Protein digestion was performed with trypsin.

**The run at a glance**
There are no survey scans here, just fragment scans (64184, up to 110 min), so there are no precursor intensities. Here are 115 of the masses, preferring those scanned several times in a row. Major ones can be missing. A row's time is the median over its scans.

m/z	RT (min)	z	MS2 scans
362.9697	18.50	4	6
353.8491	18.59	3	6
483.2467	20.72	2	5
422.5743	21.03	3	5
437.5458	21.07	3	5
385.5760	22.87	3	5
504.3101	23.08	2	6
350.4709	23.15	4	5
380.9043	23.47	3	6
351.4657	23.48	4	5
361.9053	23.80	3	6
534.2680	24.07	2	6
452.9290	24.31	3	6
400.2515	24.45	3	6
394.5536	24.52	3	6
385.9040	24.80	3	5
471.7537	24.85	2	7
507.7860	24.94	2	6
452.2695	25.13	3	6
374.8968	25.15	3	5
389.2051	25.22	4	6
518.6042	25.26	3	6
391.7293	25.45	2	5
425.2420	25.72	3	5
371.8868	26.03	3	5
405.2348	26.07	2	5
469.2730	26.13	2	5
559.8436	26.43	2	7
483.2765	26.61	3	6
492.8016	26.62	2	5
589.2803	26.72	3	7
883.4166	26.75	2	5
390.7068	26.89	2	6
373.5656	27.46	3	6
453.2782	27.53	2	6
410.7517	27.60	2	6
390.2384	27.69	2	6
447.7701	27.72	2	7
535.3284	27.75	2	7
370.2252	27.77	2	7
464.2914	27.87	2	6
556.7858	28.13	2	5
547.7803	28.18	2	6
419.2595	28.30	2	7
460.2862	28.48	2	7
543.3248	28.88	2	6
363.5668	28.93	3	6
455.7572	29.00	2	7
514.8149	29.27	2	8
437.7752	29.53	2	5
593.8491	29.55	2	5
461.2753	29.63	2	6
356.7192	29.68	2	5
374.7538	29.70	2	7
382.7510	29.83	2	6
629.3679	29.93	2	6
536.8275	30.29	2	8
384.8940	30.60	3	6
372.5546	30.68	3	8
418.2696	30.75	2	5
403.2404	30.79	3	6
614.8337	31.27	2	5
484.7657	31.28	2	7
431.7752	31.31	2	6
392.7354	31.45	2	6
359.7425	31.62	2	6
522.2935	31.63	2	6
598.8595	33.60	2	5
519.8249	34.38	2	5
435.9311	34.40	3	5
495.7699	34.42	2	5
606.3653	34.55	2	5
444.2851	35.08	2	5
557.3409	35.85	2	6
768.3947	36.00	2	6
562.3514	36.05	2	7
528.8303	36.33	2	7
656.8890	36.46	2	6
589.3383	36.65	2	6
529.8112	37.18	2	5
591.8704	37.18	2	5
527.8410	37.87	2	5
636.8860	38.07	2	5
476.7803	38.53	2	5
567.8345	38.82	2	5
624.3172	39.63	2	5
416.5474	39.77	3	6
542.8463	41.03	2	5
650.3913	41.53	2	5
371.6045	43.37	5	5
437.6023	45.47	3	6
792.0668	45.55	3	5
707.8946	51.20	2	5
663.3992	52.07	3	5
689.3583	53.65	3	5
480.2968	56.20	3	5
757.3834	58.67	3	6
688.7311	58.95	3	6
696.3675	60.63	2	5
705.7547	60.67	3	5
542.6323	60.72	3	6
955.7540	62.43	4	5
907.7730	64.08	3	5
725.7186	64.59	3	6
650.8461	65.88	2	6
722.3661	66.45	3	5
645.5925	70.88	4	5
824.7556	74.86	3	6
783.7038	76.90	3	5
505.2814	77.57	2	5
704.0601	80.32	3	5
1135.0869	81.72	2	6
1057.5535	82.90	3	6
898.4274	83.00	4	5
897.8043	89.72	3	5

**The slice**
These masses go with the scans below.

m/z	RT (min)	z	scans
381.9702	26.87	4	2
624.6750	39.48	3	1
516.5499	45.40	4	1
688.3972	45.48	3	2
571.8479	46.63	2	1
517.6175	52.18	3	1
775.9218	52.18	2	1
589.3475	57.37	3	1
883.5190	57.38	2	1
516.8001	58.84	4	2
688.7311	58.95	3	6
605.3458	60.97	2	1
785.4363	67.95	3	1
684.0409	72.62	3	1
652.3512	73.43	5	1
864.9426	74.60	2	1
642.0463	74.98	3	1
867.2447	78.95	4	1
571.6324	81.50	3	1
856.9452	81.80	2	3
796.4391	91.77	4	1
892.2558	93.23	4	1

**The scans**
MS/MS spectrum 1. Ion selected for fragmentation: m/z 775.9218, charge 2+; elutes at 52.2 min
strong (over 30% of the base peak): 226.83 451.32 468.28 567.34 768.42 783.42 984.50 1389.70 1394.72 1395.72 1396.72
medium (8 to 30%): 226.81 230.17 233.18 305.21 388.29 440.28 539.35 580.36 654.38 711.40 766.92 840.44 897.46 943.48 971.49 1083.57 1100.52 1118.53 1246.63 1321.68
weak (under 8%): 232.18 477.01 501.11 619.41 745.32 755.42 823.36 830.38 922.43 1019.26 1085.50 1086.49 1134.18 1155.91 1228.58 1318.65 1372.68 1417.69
Candidate sequences: {"[TMTpro]-YVSEGMEK[TMTpro]": "99%"}
Peaks accounted for:
305.21 whole tag
440.28 a1
451.32 y1
468.28 b1
539.35 a2
567.34 b2
580.36 y2
654.38 b3
711.40 y3
755.42 a4
766.92 precursor-H2O++
768.42 y4
783.42 b4
840.44 b5
897.46 y5
943.48 a6
971.49 b6
984.50 y6
1083.57 y7
1100.52 b7

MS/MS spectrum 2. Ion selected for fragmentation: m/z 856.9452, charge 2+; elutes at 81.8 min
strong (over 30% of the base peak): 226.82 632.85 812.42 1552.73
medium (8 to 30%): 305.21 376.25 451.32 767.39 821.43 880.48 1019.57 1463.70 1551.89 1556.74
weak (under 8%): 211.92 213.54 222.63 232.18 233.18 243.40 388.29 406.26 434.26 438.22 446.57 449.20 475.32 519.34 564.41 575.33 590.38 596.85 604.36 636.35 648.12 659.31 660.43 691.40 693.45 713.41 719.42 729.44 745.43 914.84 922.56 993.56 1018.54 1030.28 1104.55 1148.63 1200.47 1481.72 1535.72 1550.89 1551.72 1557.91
Candidate sequences: {"[TMTpro]-TETMILRDPFDA": "99%"}
Peaks accounted for:
305.21 whole tag
406.26 b1
449.20 y4
575.33 b7++
632.85 b8++
636.35 b3
767.39 b4
812.42 b11++
880.48 b5
993.56 b6

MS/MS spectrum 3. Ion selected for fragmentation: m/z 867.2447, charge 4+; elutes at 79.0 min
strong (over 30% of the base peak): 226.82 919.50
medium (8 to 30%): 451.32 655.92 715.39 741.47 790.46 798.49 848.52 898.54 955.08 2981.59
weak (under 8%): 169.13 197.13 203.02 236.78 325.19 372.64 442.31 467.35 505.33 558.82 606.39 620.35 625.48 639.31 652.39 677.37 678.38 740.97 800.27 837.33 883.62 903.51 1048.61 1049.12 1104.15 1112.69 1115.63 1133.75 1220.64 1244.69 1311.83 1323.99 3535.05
Candidate sequences: {"[TMTpro]-TVN[Deamidated]GLEPVQQGEITVDGIVVNDK[TMTpro]K[TMTpro]": "99%"}
Peaks accounted for:
325.19 internal-PVQ
442.31 y2++
451.32 y1
505.33 b2
606.39 y5++
620.35 b3
639.31 internal-PVQQGE
655.92 y6++
677.37 b4
740.97 y8++
790.46 b5
798.49 y9++
883.62 y2
898.54 y11++
919.50 b6
955.08 y12++
1112.69 y4
1115.63 b8

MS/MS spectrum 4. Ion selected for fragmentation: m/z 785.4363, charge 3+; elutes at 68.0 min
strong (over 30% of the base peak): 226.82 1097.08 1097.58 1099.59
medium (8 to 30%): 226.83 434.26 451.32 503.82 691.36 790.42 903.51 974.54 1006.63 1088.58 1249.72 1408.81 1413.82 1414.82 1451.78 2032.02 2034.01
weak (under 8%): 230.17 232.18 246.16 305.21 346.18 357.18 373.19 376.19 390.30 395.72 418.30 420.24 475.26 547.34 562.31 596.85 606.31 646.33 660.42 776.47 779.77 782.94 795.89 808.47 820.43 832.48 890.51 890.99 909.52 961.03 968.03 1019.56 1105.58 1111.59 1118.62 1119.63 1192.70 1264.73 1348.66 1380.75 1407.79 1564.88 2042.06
Candidate sequences: {"[TMTpro]-EQEVLAMGADK[TMTpro]VVNSR": "99%"}
Peaks accounted for:
305.21 whole tag
357.18 internal-QEV
373.19 internal-LAMG
376.19 y3
434.26 b1
475.26 y4
503.82 y6++
562.31 b2
596.85 y8++
691.36 b3
779.77 precursor-NH3+++
782.94 y12++
790.42 b4
832.48 y13++
890.99 b11++
903.51 b5
961.03 y15++
974.54 b6
1006.63 y6
1105.58 b7
1192.70 y8
1249.72 y9
1348.66 b10
1380.75 y10
1451.78 y11
1564.88 y12
Likely co-fragmented peptide: [TMTpro]-LELTEEVK[TMTpro] (2+), giving y1 451.32, b2 547.34, b3 660.42, y4 808.47, b5 890.51, y5 909.52, b6 1019.56, b7 1118.62

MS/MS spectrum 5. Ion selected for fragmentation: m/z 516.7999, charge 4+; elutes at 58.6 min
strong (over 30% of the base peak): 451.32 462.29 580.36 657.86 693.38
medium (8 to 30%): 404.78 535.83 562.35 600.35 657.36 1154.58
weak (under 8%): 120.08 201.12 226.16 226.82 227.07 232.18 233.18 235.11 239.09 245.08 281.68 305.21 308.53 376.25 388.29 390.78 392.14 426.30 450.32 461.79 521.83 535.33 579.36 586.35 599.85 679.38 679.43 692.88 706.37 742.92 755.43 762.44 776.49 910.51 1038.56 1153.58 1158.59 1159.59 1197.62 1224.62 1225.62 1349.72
Candidate sequences: {"[TMTpro]-AK[TMTpro]DFEDAVEK[TMTpro]": "99%"}
Peaks accounted for:
120.08 Imm-F
226.16 y1++
227.07 internal-ED-H2O
245.08 internal-ED
281.68 y2-H2O++
305.21 whole tag
376.25 b1
392.14 internal-DFE
404.78 b2++
451.32 y1
462.29 b3++
535.83 b4++
562.35 y2-H2O
580.36 y2
600.35 b5++
657.86 b6++
679.43 y3
693.38 b7++
742.92 b8++

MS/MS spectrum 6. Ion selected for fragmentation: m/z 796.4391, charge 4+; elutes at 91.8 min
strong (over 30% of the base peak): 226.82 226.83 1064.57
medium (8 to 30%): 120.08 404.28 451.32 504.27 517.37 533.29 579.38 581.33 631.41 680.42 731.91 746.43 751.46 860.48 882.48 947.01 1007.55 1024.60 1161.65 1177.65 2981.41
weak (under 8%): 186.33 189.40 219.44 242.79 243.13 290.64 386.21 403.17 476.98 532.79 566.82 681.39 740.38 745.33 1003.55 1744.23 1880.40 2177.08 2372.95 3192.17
Candidate sequences: {"[TMTpro]-VINDNFGIIEGLMTTVHATTATQK[TMTpro]": "99%"}
Peaks accounted for:
120.08 Imm-F
243.13 internal-IE
404.28 b1
451.32 y1
517.37 b2
579.38 y2
581.33 y8++
631.41 b3
680.42 y3
681.39 y10++
731.91 y11++
746.43 b4
751.46 y4
860.48 b5
882.48 y14++
947.01 y15++
1003.55 y16++
1007.55 b6
1024.60 y7
1064.57 b7
1161.65 y8
1177.65 b8

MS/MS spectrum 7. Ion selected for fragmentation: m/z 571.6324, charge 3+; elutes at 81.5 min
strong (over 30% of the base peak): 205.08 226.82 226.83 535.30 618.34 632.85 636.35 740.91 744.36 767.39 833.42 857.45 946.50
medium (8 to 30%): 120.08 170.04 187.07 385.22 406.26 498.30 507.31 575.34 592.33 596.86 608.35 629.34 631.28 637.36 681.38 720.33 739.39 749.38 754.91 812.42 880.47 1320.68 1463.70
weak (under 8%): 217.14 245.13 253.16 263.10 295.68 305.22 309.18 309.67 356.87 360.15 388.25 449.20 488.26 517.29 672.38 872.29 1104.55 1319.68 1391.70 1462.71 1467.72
The same neutral mass as scan 2, in a different charge state and at about the same time. Shared peaks include that scan's b1, b3, b4, b5, b7++, b8++, b11++ and y4.
Candidate sequences: {"[TMTpro]-TETMILRDPFDA": "99%"}
Peaks accounted for:
120.08 Imm-F
187.07 y2-H2O
205.08 y2
217.14 internal-PF-CO
245.13 internal-PF
263.10 internal-FD
305.22 whole tag
360.15 internal-DPF
385.22 internal-LRD
406.26 b1
449.20 y4
498.30 internal-ILRD
507.31 a2
517.29 b2-H2O
535.30 b2
575.34 b7++
608.35 a3
618.34 b3-H2O
632.85 b8++
636.35 b3
681.38 b9++
720.33 y6
739.39 a4
749.38 b4-H2O
754.91 b10++
767.39 b4
812.42 b11++
833.42 y7
880.47 b5
946.50 y8

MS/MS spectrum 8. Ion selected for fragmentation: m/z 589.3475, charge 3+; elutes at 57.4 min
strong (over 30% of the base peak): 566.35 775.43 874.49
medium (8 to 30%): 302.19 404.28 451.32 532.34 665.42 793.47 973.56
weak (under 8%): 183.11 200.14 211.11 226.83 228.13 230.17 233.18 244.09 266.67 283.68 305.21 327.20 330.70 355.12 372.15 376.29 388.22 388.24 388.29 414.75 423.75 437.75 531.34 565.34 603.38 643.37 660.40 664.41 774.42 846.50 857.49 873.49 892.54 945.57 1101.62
Candidate sequences: {"[TMTpro]-VQAGDVVQVDK[TMTpro]": "99%"}
Peaks accounted for:
200.14 internal-VQ-CO
228.13 internal-VQ
244.09 internal-AGD
283.68 y2++
305.21 whole tag
327.20 internal-VVQ
372.15 internal-QAGD
376.29 a1
388.24 y4-H2O++
404.28 b1
451.32 y1
532.34 b2
566.35 y2
603.38 b3
643.37 b4-NH3
660.40 b4
665.42 y3
775.43 b5
793.47 y4
846.50 a6
874.49 b6
892.54 y5
945.57 a7
973.56 b7
1101.62 b8

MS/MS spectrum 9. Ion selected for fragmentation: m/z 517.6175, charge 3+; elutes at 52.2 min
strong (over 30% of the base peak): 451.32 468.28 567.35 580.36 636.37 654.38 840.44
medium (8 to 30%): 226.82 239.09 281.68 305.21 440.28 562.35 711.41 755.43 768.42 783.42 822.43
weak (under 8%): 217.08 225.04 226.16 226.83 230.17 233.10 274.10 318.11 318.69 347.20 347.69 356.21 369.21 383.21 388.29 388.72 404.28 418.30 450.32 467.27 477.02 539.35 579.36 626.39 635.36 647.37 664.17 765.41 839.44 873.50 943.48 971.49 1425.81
The same neutral mass as scan 1, at another charge and at about the same time. Recurring here: scan 1's b3, b4, b5, b6, y1, y2, y3 and y4.
Candidate sequences: {"[TMTpro]-YVSEGMEK[TMTpro]": "99%"}
Peaks accounted for:
217.08 internal-SE
226.16 y1++
274.10 internal-SEG
281.68 y2-H2O++
305.21 whole tag
318.11 internal-EGM
347.20 y3-H2O++
347.69 y3-NH3++
356.21 y3++
440.28 a1
451.32 y1
468.28 b1
539.35 a2
562.35 y2-H2O
567.35 b2
580.36 y2
626.39 a3
636.37 b3-H2O
654.38 b3
711.41 y3
755.43 a4
765.41 b4-H2O
768.42 y4
783.42 b4
822.43 b5-H2O
840.44 b5
943.48 a6
971.49 b6

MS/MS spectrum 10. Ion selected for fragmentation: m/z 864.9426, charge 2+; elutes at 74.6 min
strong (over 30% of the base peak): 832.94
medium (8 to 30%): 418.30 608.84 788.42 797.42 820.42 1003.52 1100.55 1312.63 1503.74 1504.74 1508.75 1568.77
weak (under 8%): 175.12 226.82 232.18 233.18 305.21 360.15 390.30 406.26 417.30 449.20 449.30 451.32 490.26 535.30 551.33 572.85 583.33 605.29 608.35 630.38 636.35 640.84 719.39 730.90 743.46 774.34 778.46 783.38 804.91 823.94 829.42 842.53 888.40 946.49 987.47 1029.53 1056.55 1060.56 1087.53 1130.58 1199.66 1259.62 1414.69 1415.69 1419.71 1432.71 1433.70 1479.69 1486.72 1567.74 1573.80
Relative to scan 2, the neutral mass is about 15.99 Da heavier. Shared peaks include that scan's b1, b3 and y4. Shifted by that mass, divided by the ion's charge: that scan's b4 to 783.38, b7++ to 583.33, b8++ to 640.84, b11++ to 820.42.
Candidate sequences: {"[TMTpro]-TETM[Oxidation]ILRDPFDA": "90%"}
Peaks accounted for:
305.21 whole tag
406.26 b1
449.20 y4
535.30 b2
583.33 b7++
608.35 a3
636.35 b3
640.84 b8++
719.39 b4-CH4SO
783.38 b4
820.42 b11++
832.94 precursor-CH4SO++
1029.53 y9-CH4SO
1130.58 y10-CH4SO
1259.62 y11-CH4SO
Likely co-fragmented peptide: [TMTpro]-LPDLVPGEDVTDR (2+), giving y1 175.12, y4 490.26, y5 605.29, b3 630.38, b4 743.46, b5 842.53, y8 888.40, y9 987.47, y10 1100.55, y12 1312.63

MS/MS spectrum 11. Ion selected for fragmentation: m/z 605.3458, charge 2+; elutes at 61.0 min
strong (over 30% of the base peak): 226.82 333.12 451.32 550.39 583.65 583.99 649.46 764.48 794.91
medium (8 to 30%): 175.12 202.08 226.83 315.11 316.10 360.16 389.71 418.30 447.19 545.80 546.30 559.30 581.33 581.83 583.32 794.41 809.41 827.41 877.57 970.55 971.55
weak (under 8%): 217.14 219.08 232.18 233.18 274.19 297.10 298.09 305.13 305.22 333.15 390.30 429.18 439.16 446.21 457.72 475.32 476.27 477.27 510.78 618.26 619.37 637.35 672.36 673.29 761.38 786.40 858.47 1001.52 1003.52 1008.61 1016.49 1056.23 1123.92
Candidate sequences: {"NSMLDVVK[TMTpro]": "99%"}
Peaks accounted for:
202.08 b2
219.08 internal-SM
305.13 a3
305.22 whole tag
315.11 b3-H2O
316.10 b3-NH3
333.12 b3
360.16 internal-MLD
429.18 b4-NH3
446.21 b4
447.19 internal-SMLD
451.32 y1
550.39 y2
649.46 y3
764.48 y4
877.57 y5
1008.61 y6

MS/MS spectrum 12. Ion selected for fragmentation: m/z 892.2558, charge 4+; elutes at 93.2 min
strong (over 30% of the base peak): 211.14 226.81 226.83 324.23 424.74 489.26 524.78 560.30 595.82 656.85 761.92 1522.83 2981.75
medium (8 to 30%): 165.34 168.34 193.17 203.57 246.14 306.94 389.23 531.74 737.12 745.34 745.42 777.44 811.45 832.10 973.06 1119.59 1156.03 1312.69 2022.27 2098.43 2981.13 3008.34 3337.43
Candidate sequences: {"[TMTpro]-GGASSIAEAAAFGIIPIIVPLPAADNHQQK[TMTpro] with an M+1 precursor": "60%", "something else": "40%"}
Peaks accounted for:
324.23 internal-IIP
656.85 y9++
761.92 y11++
777.44 b6
811.45 y12++
973.06 y15++
1119.59 b10
1312.69 y9
1522.83 y11

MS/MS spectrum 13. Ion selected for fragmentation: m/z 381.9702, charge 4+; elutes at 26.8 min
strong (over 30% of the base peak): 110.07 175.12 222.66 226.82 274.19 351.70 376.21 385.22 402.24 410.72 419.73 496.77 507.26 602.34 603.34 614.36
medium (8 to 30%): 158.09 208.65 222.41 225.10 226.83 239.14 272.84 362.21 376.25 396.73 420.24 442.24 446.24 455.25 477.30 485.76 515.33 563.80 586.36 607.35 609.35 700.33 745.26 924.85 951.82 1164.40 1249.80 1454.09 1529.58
Candidate sequences: {"[TMTpro]-TAHHSATLQVR": "99%"}
Peaks accounted for:
110.07 Imm-H
158.09 y1-NH3
175.12 y1
225.10 internal-HS
274.19 y2
376.21 b4++
385.22 y3-NH3
402.24 y3
410.72 b5-H2O++
419.73 b5++
446.24 b6-H2O++
455.25 b6++
477.30 b2
496.77 b7-H2O++
515.33 y4
586.36 a3
614.36 b3

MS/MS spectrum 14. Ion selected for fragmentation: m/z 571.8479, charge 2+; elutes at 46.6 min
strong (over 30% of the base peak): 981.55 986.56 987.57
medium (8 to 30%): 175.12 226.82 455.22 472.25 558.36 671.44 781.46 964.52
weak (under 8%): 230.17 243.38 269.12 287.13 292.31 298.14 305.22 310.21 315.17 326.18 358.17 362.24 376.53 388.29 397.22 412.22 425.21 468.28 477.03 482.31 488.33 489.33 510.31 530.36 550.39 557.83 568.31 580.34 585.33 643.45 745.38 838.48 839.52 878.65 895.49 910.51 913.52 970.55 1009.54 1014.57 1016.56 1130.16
Candidate sequences: {"[TMTpro]-GPVIPAER": "98%"}
Peaks accounted for:
175.12 y1
287.13 y2-NH3
298.14 internal-PAE
305.22 whole tag
310.21 internal-PVI
358.17 y3-NH3
362.24 b1
455.22 y4-NH3
472.25 y4
530.36 a3
558.36 b3
568.31 y5-NH3
585.33 y5
643.45 a4
671.44 b4
781.46 y7

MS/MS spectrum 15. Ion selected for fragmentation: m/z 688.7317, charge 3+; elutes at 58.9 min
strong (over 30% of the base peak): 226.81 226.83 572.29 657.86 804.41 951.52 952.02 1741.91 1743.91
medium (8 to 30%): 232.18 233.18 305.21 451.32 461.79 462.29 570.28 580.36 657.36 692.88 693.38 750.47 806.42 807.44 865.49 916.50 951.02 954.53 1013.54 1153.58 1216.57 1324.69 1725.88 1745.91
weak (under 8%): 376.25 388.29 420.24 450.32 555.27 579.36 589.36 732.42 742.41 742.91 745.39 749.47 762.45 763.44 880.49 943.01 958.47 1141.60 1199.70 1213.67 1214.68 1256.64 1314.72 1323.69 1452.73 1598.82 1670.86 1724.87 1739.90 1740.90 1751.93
The same neutral mass as scan 5, at another charge and at about the same time. Shared peaks include scan 5's b1, b3++, b6++, b7++, b8++, y1 and y2.
Candidate sequences: {"[TMTpro]-AK[TMTpro]DFEDAVEK[TMTpro]": "99%"}
Peaks accounted for:
305.21 whole tag
376.25 b1
451.32 y1
462.29 b3++
580.36 y2
657.86 b6++
693.38 b7++
742.91 b8++
750.47 y4
807.44 b9++
865.49 y5
1141.60 y7
1199.70 b5
1256.64 y8
1314.72 b6

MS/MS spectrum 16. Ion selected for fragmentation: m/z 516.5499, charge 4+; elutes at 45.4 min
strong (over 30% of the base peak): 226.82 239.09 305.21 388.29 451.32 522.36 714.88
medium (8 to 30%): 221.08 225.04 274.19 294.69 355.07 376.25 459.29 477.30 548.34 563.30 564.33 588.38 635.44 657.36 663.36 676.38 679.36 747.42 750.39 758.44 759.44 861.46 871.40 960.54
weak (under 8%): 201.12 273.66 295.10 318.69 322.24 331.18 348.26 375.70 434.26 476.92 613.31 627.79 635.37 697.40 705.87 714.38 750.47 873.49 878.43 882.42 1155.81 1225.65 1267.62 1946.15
Candidate sequences: {"[TMTpro]-ATSDSDK[TMTpro]DLAK[TMTpro]": "99%"}
Peaks accounted for:
305.21 whole tag
348.26 a1
376.25 b1
451.32 y1
459.29 b2-H2O
477.30 b2
522.36 y2
548.34 internal-DK[TMTpro]
564.33 b3
635.37 internal-SDK[TMTpro]
635.44 y3
657.36 b7++
663.36 internal-DK[TMTpro]D
679.36 b4
705.87 b8-H2O++
714.88 b8++
750.39 internal-DSDK[TMTpro]
750.47 y4
Likely co-fragmented peptide: [TMTpro]-EEIANVHK[TMTpro] (3+), giving b2 563.30, y2 588.38, b3 676.38, b4 747.42, b5 861.46, b6 960.54

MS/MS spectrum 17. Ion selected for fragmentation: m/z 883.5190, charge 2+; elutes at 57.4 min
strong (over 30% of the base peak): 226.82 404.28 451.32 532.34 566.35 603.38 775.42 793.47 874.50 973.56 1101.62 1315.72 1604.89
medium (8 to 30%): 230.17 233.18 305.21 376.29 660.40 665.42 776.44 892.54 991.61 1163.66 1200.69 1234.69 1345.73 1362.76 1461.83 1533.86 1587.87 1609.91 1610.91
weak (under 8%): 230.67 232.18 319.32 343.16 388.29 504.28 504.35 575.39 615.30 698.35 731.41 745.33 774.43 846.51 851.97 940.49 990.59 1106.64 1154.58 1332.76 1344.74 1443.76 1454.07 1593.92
Same neutral mass as scan 8, at another charge and at about the same time. Shared peaks include scan 8's b6, b7, b8, y1, y2, y3, y4 and y5.
Candidate sequences: {"[TMTpro]-VQAGDVVQVDK[TMTpro]": "99%"}
Peaks accounted for:
305.21 whole tag
343.16 internal-QVD
376.29 a1
404.28 b1
451.32 y1
504.35 a2
532.34 b2
566.35 y2
575.39 a3
603.38 b3
660.40 b4
665.42 y3
775.42 b5
776.44 y4-NH3
793.47 y4
874.50 b6
892.54 y5
973.56 b7
991.61 y6
1101.62 b8
1106.64 y7
1163.66 y8
1200.69 b9
1234.69 y9
1315.72 b10
1344.74 y10-H2O
1345.73 y10-NH3
1362.76 y10

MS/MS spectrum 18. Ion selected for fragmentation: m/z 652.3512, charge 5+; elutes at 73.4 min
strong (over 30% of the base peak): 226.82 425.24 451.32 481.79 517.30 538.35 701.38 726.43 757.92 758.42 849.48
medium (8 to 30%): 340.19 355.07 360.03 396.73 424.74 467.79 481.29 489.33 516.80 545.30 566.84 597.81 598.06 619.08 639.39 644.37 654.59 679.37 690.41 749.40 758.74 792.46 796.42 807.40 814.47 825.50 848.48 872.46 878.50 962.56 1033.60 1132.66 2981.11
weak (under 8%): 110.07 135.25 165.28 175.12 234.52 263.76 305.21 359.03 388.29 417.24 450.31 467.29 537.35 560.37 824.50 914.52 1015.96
Candidate sequences: {"[TMTpro]-LAAEQGRLEEIIQAHDGHNLNVQLER": "90%"}
Peaks accounted for:
110.07 Imm-H
175.12 y1
305.21 whole tag
417.24 y3
489.33 b2
545.30 y4
560.37 b3
644.37 y5
701.38 b10++
749.40 b11-NH3++
757.92 b11++
758.42 y6
796.42 b19+++
807.40 y14-NH3++
814.47 b12++
878.50 b13++
Likely co-fragmented peptide: [TMTpro]-VM[Oxidation]AGLGIAVVSTSK[TMTpro] (3+), giving y1 451.32, y2 538.35, y3 639.39, b4 679.37, y4 726.43, b5 792.46, y5 825.50, b6 849.48, b7 962.56, b8 1033.60, b9 1132.66

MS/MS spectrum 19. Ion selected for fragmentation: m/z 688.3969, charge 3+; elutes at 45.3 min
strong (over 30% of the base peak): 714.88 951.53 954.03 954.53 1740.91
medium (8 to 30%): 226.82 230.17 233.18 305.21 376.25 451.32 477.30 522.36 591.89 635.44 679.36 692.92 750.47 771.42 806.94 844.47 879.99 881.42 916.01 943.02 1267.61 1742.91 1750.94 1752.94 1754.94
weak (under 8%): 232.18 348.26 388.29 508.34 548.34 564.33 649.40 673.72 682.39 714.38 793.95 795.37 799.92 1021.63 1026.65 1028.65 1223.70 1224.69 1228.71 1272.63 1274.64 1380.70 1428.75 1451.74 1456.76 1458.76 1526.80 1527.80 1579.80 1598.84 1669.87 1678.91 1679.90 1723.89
The same neutral mass as scan 16, at another charge and at about the same time. Recurring here: that scan's b2, b3, b4, b8++, y1, y2, y3 and y4.
Candidate sequences: {"[TMTpro]-ATSDSDK[TMTpro]DLAK[TMTpro]": "99%"}
Peaks accounted for:
305.21 whole tag
348.26 a1
376.25 b1
451.32 y1
477.30 b2
522.36 y2
564.33 b3
591.89 y5++
635.44 y3
649.40 y6++
679.36 b4
682.39 precursor-H2O+++
692.92 y7++
714.88 b8++
750.47 y4
771.42 b9++
793.95 y9++
806.94 b10++
844.47 y10++
881.42 b6
1428.75 b8

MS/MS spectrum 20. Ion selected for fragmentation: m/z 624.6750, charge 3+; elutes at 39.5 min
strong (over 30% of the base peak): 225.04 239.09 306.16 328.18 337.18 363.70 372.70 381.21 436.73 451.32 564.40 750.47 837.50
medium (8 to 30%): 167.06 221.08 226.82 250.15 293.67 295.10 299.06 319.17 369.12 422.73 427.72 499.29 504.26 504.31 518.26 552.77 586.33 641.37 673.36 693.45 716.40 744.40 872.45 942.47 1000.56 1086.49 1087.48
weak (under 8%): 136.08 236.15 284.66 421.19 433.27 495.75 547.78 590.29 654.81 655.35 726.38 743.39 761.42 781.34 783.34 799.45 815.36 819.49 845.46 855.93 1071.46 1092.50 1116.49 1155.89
Candidate sequences: {"[TMTpro]-GHSSAQYSGEIK[TMTpro]": "99%"}
Peaks accounted for:
136.08 Imm-Y
250.15 b2++
284.66 b3-H2O++
293.67 b3++
328.18 b4-H2O++
337.18 b4++
363.70 b5-H2O++
372.70 b5++
427.72 b6-H2O++
436.73 b6++
451.32 y1
499.29 b2
504.26 y11+++
518.26 b7++
552.77 b8-H2O++
564.40 y2
586.33 b3
590.29 b9++
654.81 b10++
655.35 b4-H2O
673.36 b4
693.45 y3
716.40 a5
726.38 b5-H2O
744.40 b5
750.47 y4
819.49 y5-H2O
837.50 y5
872.45 b6
1000.56 y6

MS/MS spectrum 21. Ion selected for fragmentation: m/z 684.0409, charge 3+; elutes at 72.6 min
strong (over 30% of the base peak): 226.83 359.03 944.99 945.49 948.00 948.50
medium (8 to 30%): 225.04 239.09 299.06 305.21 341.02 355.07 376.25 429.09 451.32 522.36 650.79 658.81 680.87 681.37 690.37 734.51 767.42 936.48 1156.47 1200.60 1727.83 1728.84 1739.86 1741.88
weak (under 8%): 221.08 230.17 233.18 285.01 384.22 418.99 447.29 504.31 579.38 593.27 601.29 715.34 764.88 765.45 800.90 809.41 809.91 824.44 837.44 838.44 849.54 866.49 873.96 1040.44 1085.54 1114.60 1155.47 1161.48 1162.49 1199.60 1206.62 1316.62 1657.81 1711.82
Candidate sequences: {"[TMTpro]-AAGADFVGADDLVAK[TMTpro] with a sodium ion in place of a proton (+21.982 Da) (unlocalised)": "90%"}
Peaks accounted for:
305.21 whole tag
376.25 b1
447.29 b2
451.32 y1
504.31 b3
522.36 y2
680.87 y10++
681.37 y10++ 13C
690.37 b5
734.51 y4
837.44 b6
849.54 y5
1114.60 y8

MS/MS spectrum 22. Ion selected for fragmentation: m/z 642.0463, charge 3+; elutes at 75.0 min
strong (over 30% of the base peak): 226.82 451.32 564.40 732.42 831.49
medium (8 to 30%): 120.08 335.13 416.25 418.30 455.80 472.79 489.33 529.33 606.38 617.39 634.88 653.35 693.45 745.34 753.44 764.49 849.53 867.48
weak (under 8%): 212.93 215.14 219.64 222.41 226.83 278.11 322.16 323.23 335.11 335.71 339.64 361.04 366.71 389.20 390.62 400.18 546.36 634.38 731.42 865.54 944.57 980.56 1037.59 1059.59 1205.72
Candidate sequences: {"[TMTpro]-LAGADVIDTAQ[Deamidated]IK[TMTpro]": "99%"}
Peaks accounted for:
418.30 b1
451.32 y1
489.33 b2
546.36 b3
564.40 y2
617.39 b4
693.45 y3
732.42 b5
764.49 y4
831.49 b6
865.54 y5
944.57 b7
980.56 y6
1059.59 b8

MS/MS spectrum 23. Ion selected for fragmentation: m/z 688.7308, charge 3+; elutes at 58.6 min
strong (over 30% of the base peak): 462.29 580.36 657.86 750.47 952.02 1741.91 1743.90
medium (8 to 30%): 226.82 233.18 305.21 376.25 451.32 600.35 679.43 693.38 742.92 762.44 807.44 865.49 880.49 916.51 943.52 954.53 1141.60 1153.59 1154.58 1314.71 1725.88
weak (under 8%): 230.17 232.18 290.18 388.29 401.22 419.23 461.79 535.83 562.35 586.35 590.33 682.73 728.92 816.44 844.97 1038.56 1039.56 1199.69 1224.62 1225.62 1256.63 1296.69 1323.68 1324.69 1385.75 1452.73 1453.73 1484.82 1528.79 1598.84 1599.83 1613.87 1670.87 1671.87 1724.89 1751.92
The same neutral mass as scan 5, at another charge and at about the same time. Shared peaks include scan 5's b4++, b5++, b6++, b7++, b8++, y1, y2 and y3.
Candidate sequences: {"[TMTpro]-AK[TMTpro]DFEDAVEK[TMTpro]": "99%"}
Peaks accounted for:
305.21 whole tag
376.25 b1
451.32 y1
462.29 b3++
535.83 b4++
562.35 y2-H2O
580.36 y2
600.35 b5++
657.86 b6++
679.43 y3
682.73 precursor-H2O+++
693.38 b7++
742.92 b8++
750.47 y4
807.44 b9++
844.97 y9++
865.49 y5
1141.60 y7
1199.69 b5
1256.63 y8
1314.71 b6
1385.75 b7
1484.82 b8
1613.87 b9

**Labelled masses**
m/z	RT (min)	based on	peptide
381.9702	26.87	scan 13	[TMTpro]-TAHHSATLQVR
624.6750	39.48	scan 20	[TMTpro]-GHSSAQYSGEIK[TMTpro]
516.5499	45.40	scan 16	[TMTpro]-ATSDSDK[TMTpro]DLAK[TMTpro]
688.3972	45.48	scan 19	[TMTpro]-ATSDSDK[TMTpro]DLAK[TMTpro]
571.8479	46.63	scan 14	[TMTpro]-GPVIPAER
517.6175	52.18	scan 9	[TMTpro]-YVSEGMEK[TMTpro]
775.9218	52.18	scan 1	[TMTpro]-YVSEGMEK[TMTpro]
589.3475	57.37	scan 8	[TMTpro]-VQAGDVVQVDK[TMTpro]
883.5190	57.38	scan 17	[TMTpro]-VQAGDVVQVDK[TMTpro]
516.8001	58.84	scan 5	[TMTpro]-AK[TMTpro]DFEDAVEK[TMTpro]
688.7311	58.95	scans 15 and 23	[TMTpro]-AK[TMTpro]DFEDAVEK[TMTpro]
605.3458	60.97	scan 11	NSMLDVVK[TMTpro]
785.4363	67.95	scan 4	[TMTpro]-EQEVLAMGADK[TMTpro]VVNSR
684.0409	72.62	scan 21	[TMTpro]-AAGADFVGADDLVAK[TMTpro] + a sodium ion in place of a proton (+21.982 Da) (site open)
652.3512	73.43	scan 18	[TMTpro]-LAAEQGRLEEIIQAHDGHNLNVQLER
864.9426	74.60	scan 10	[TMTpro]-TETM[Oxidation]ILRDPFDA
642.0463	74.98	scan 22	[TMTpro]-LAGADVIDTAQ[Deamidated]IK[TMTpro]
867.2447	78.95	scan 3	[TMTpro]-TVN[Deamidated]GLEPVQQGEITVDGIVVNDK[TMTpro]K[TMTpro]
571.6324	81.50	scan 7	[TMTpro]-TETMILRDPFDA
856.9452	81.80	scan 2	[TMTpro]-TETMILRDPFDA
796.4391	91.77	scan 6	[TMTpro]-VINDNFGIIEGLMTTVHATTATQK[TMTpro]
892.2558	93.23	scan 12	[TMTpro]-GGASSIAEAAAFGIIPIIVPLPAADNHQQK[TMTpro] with an M+1 precursor (uncertain)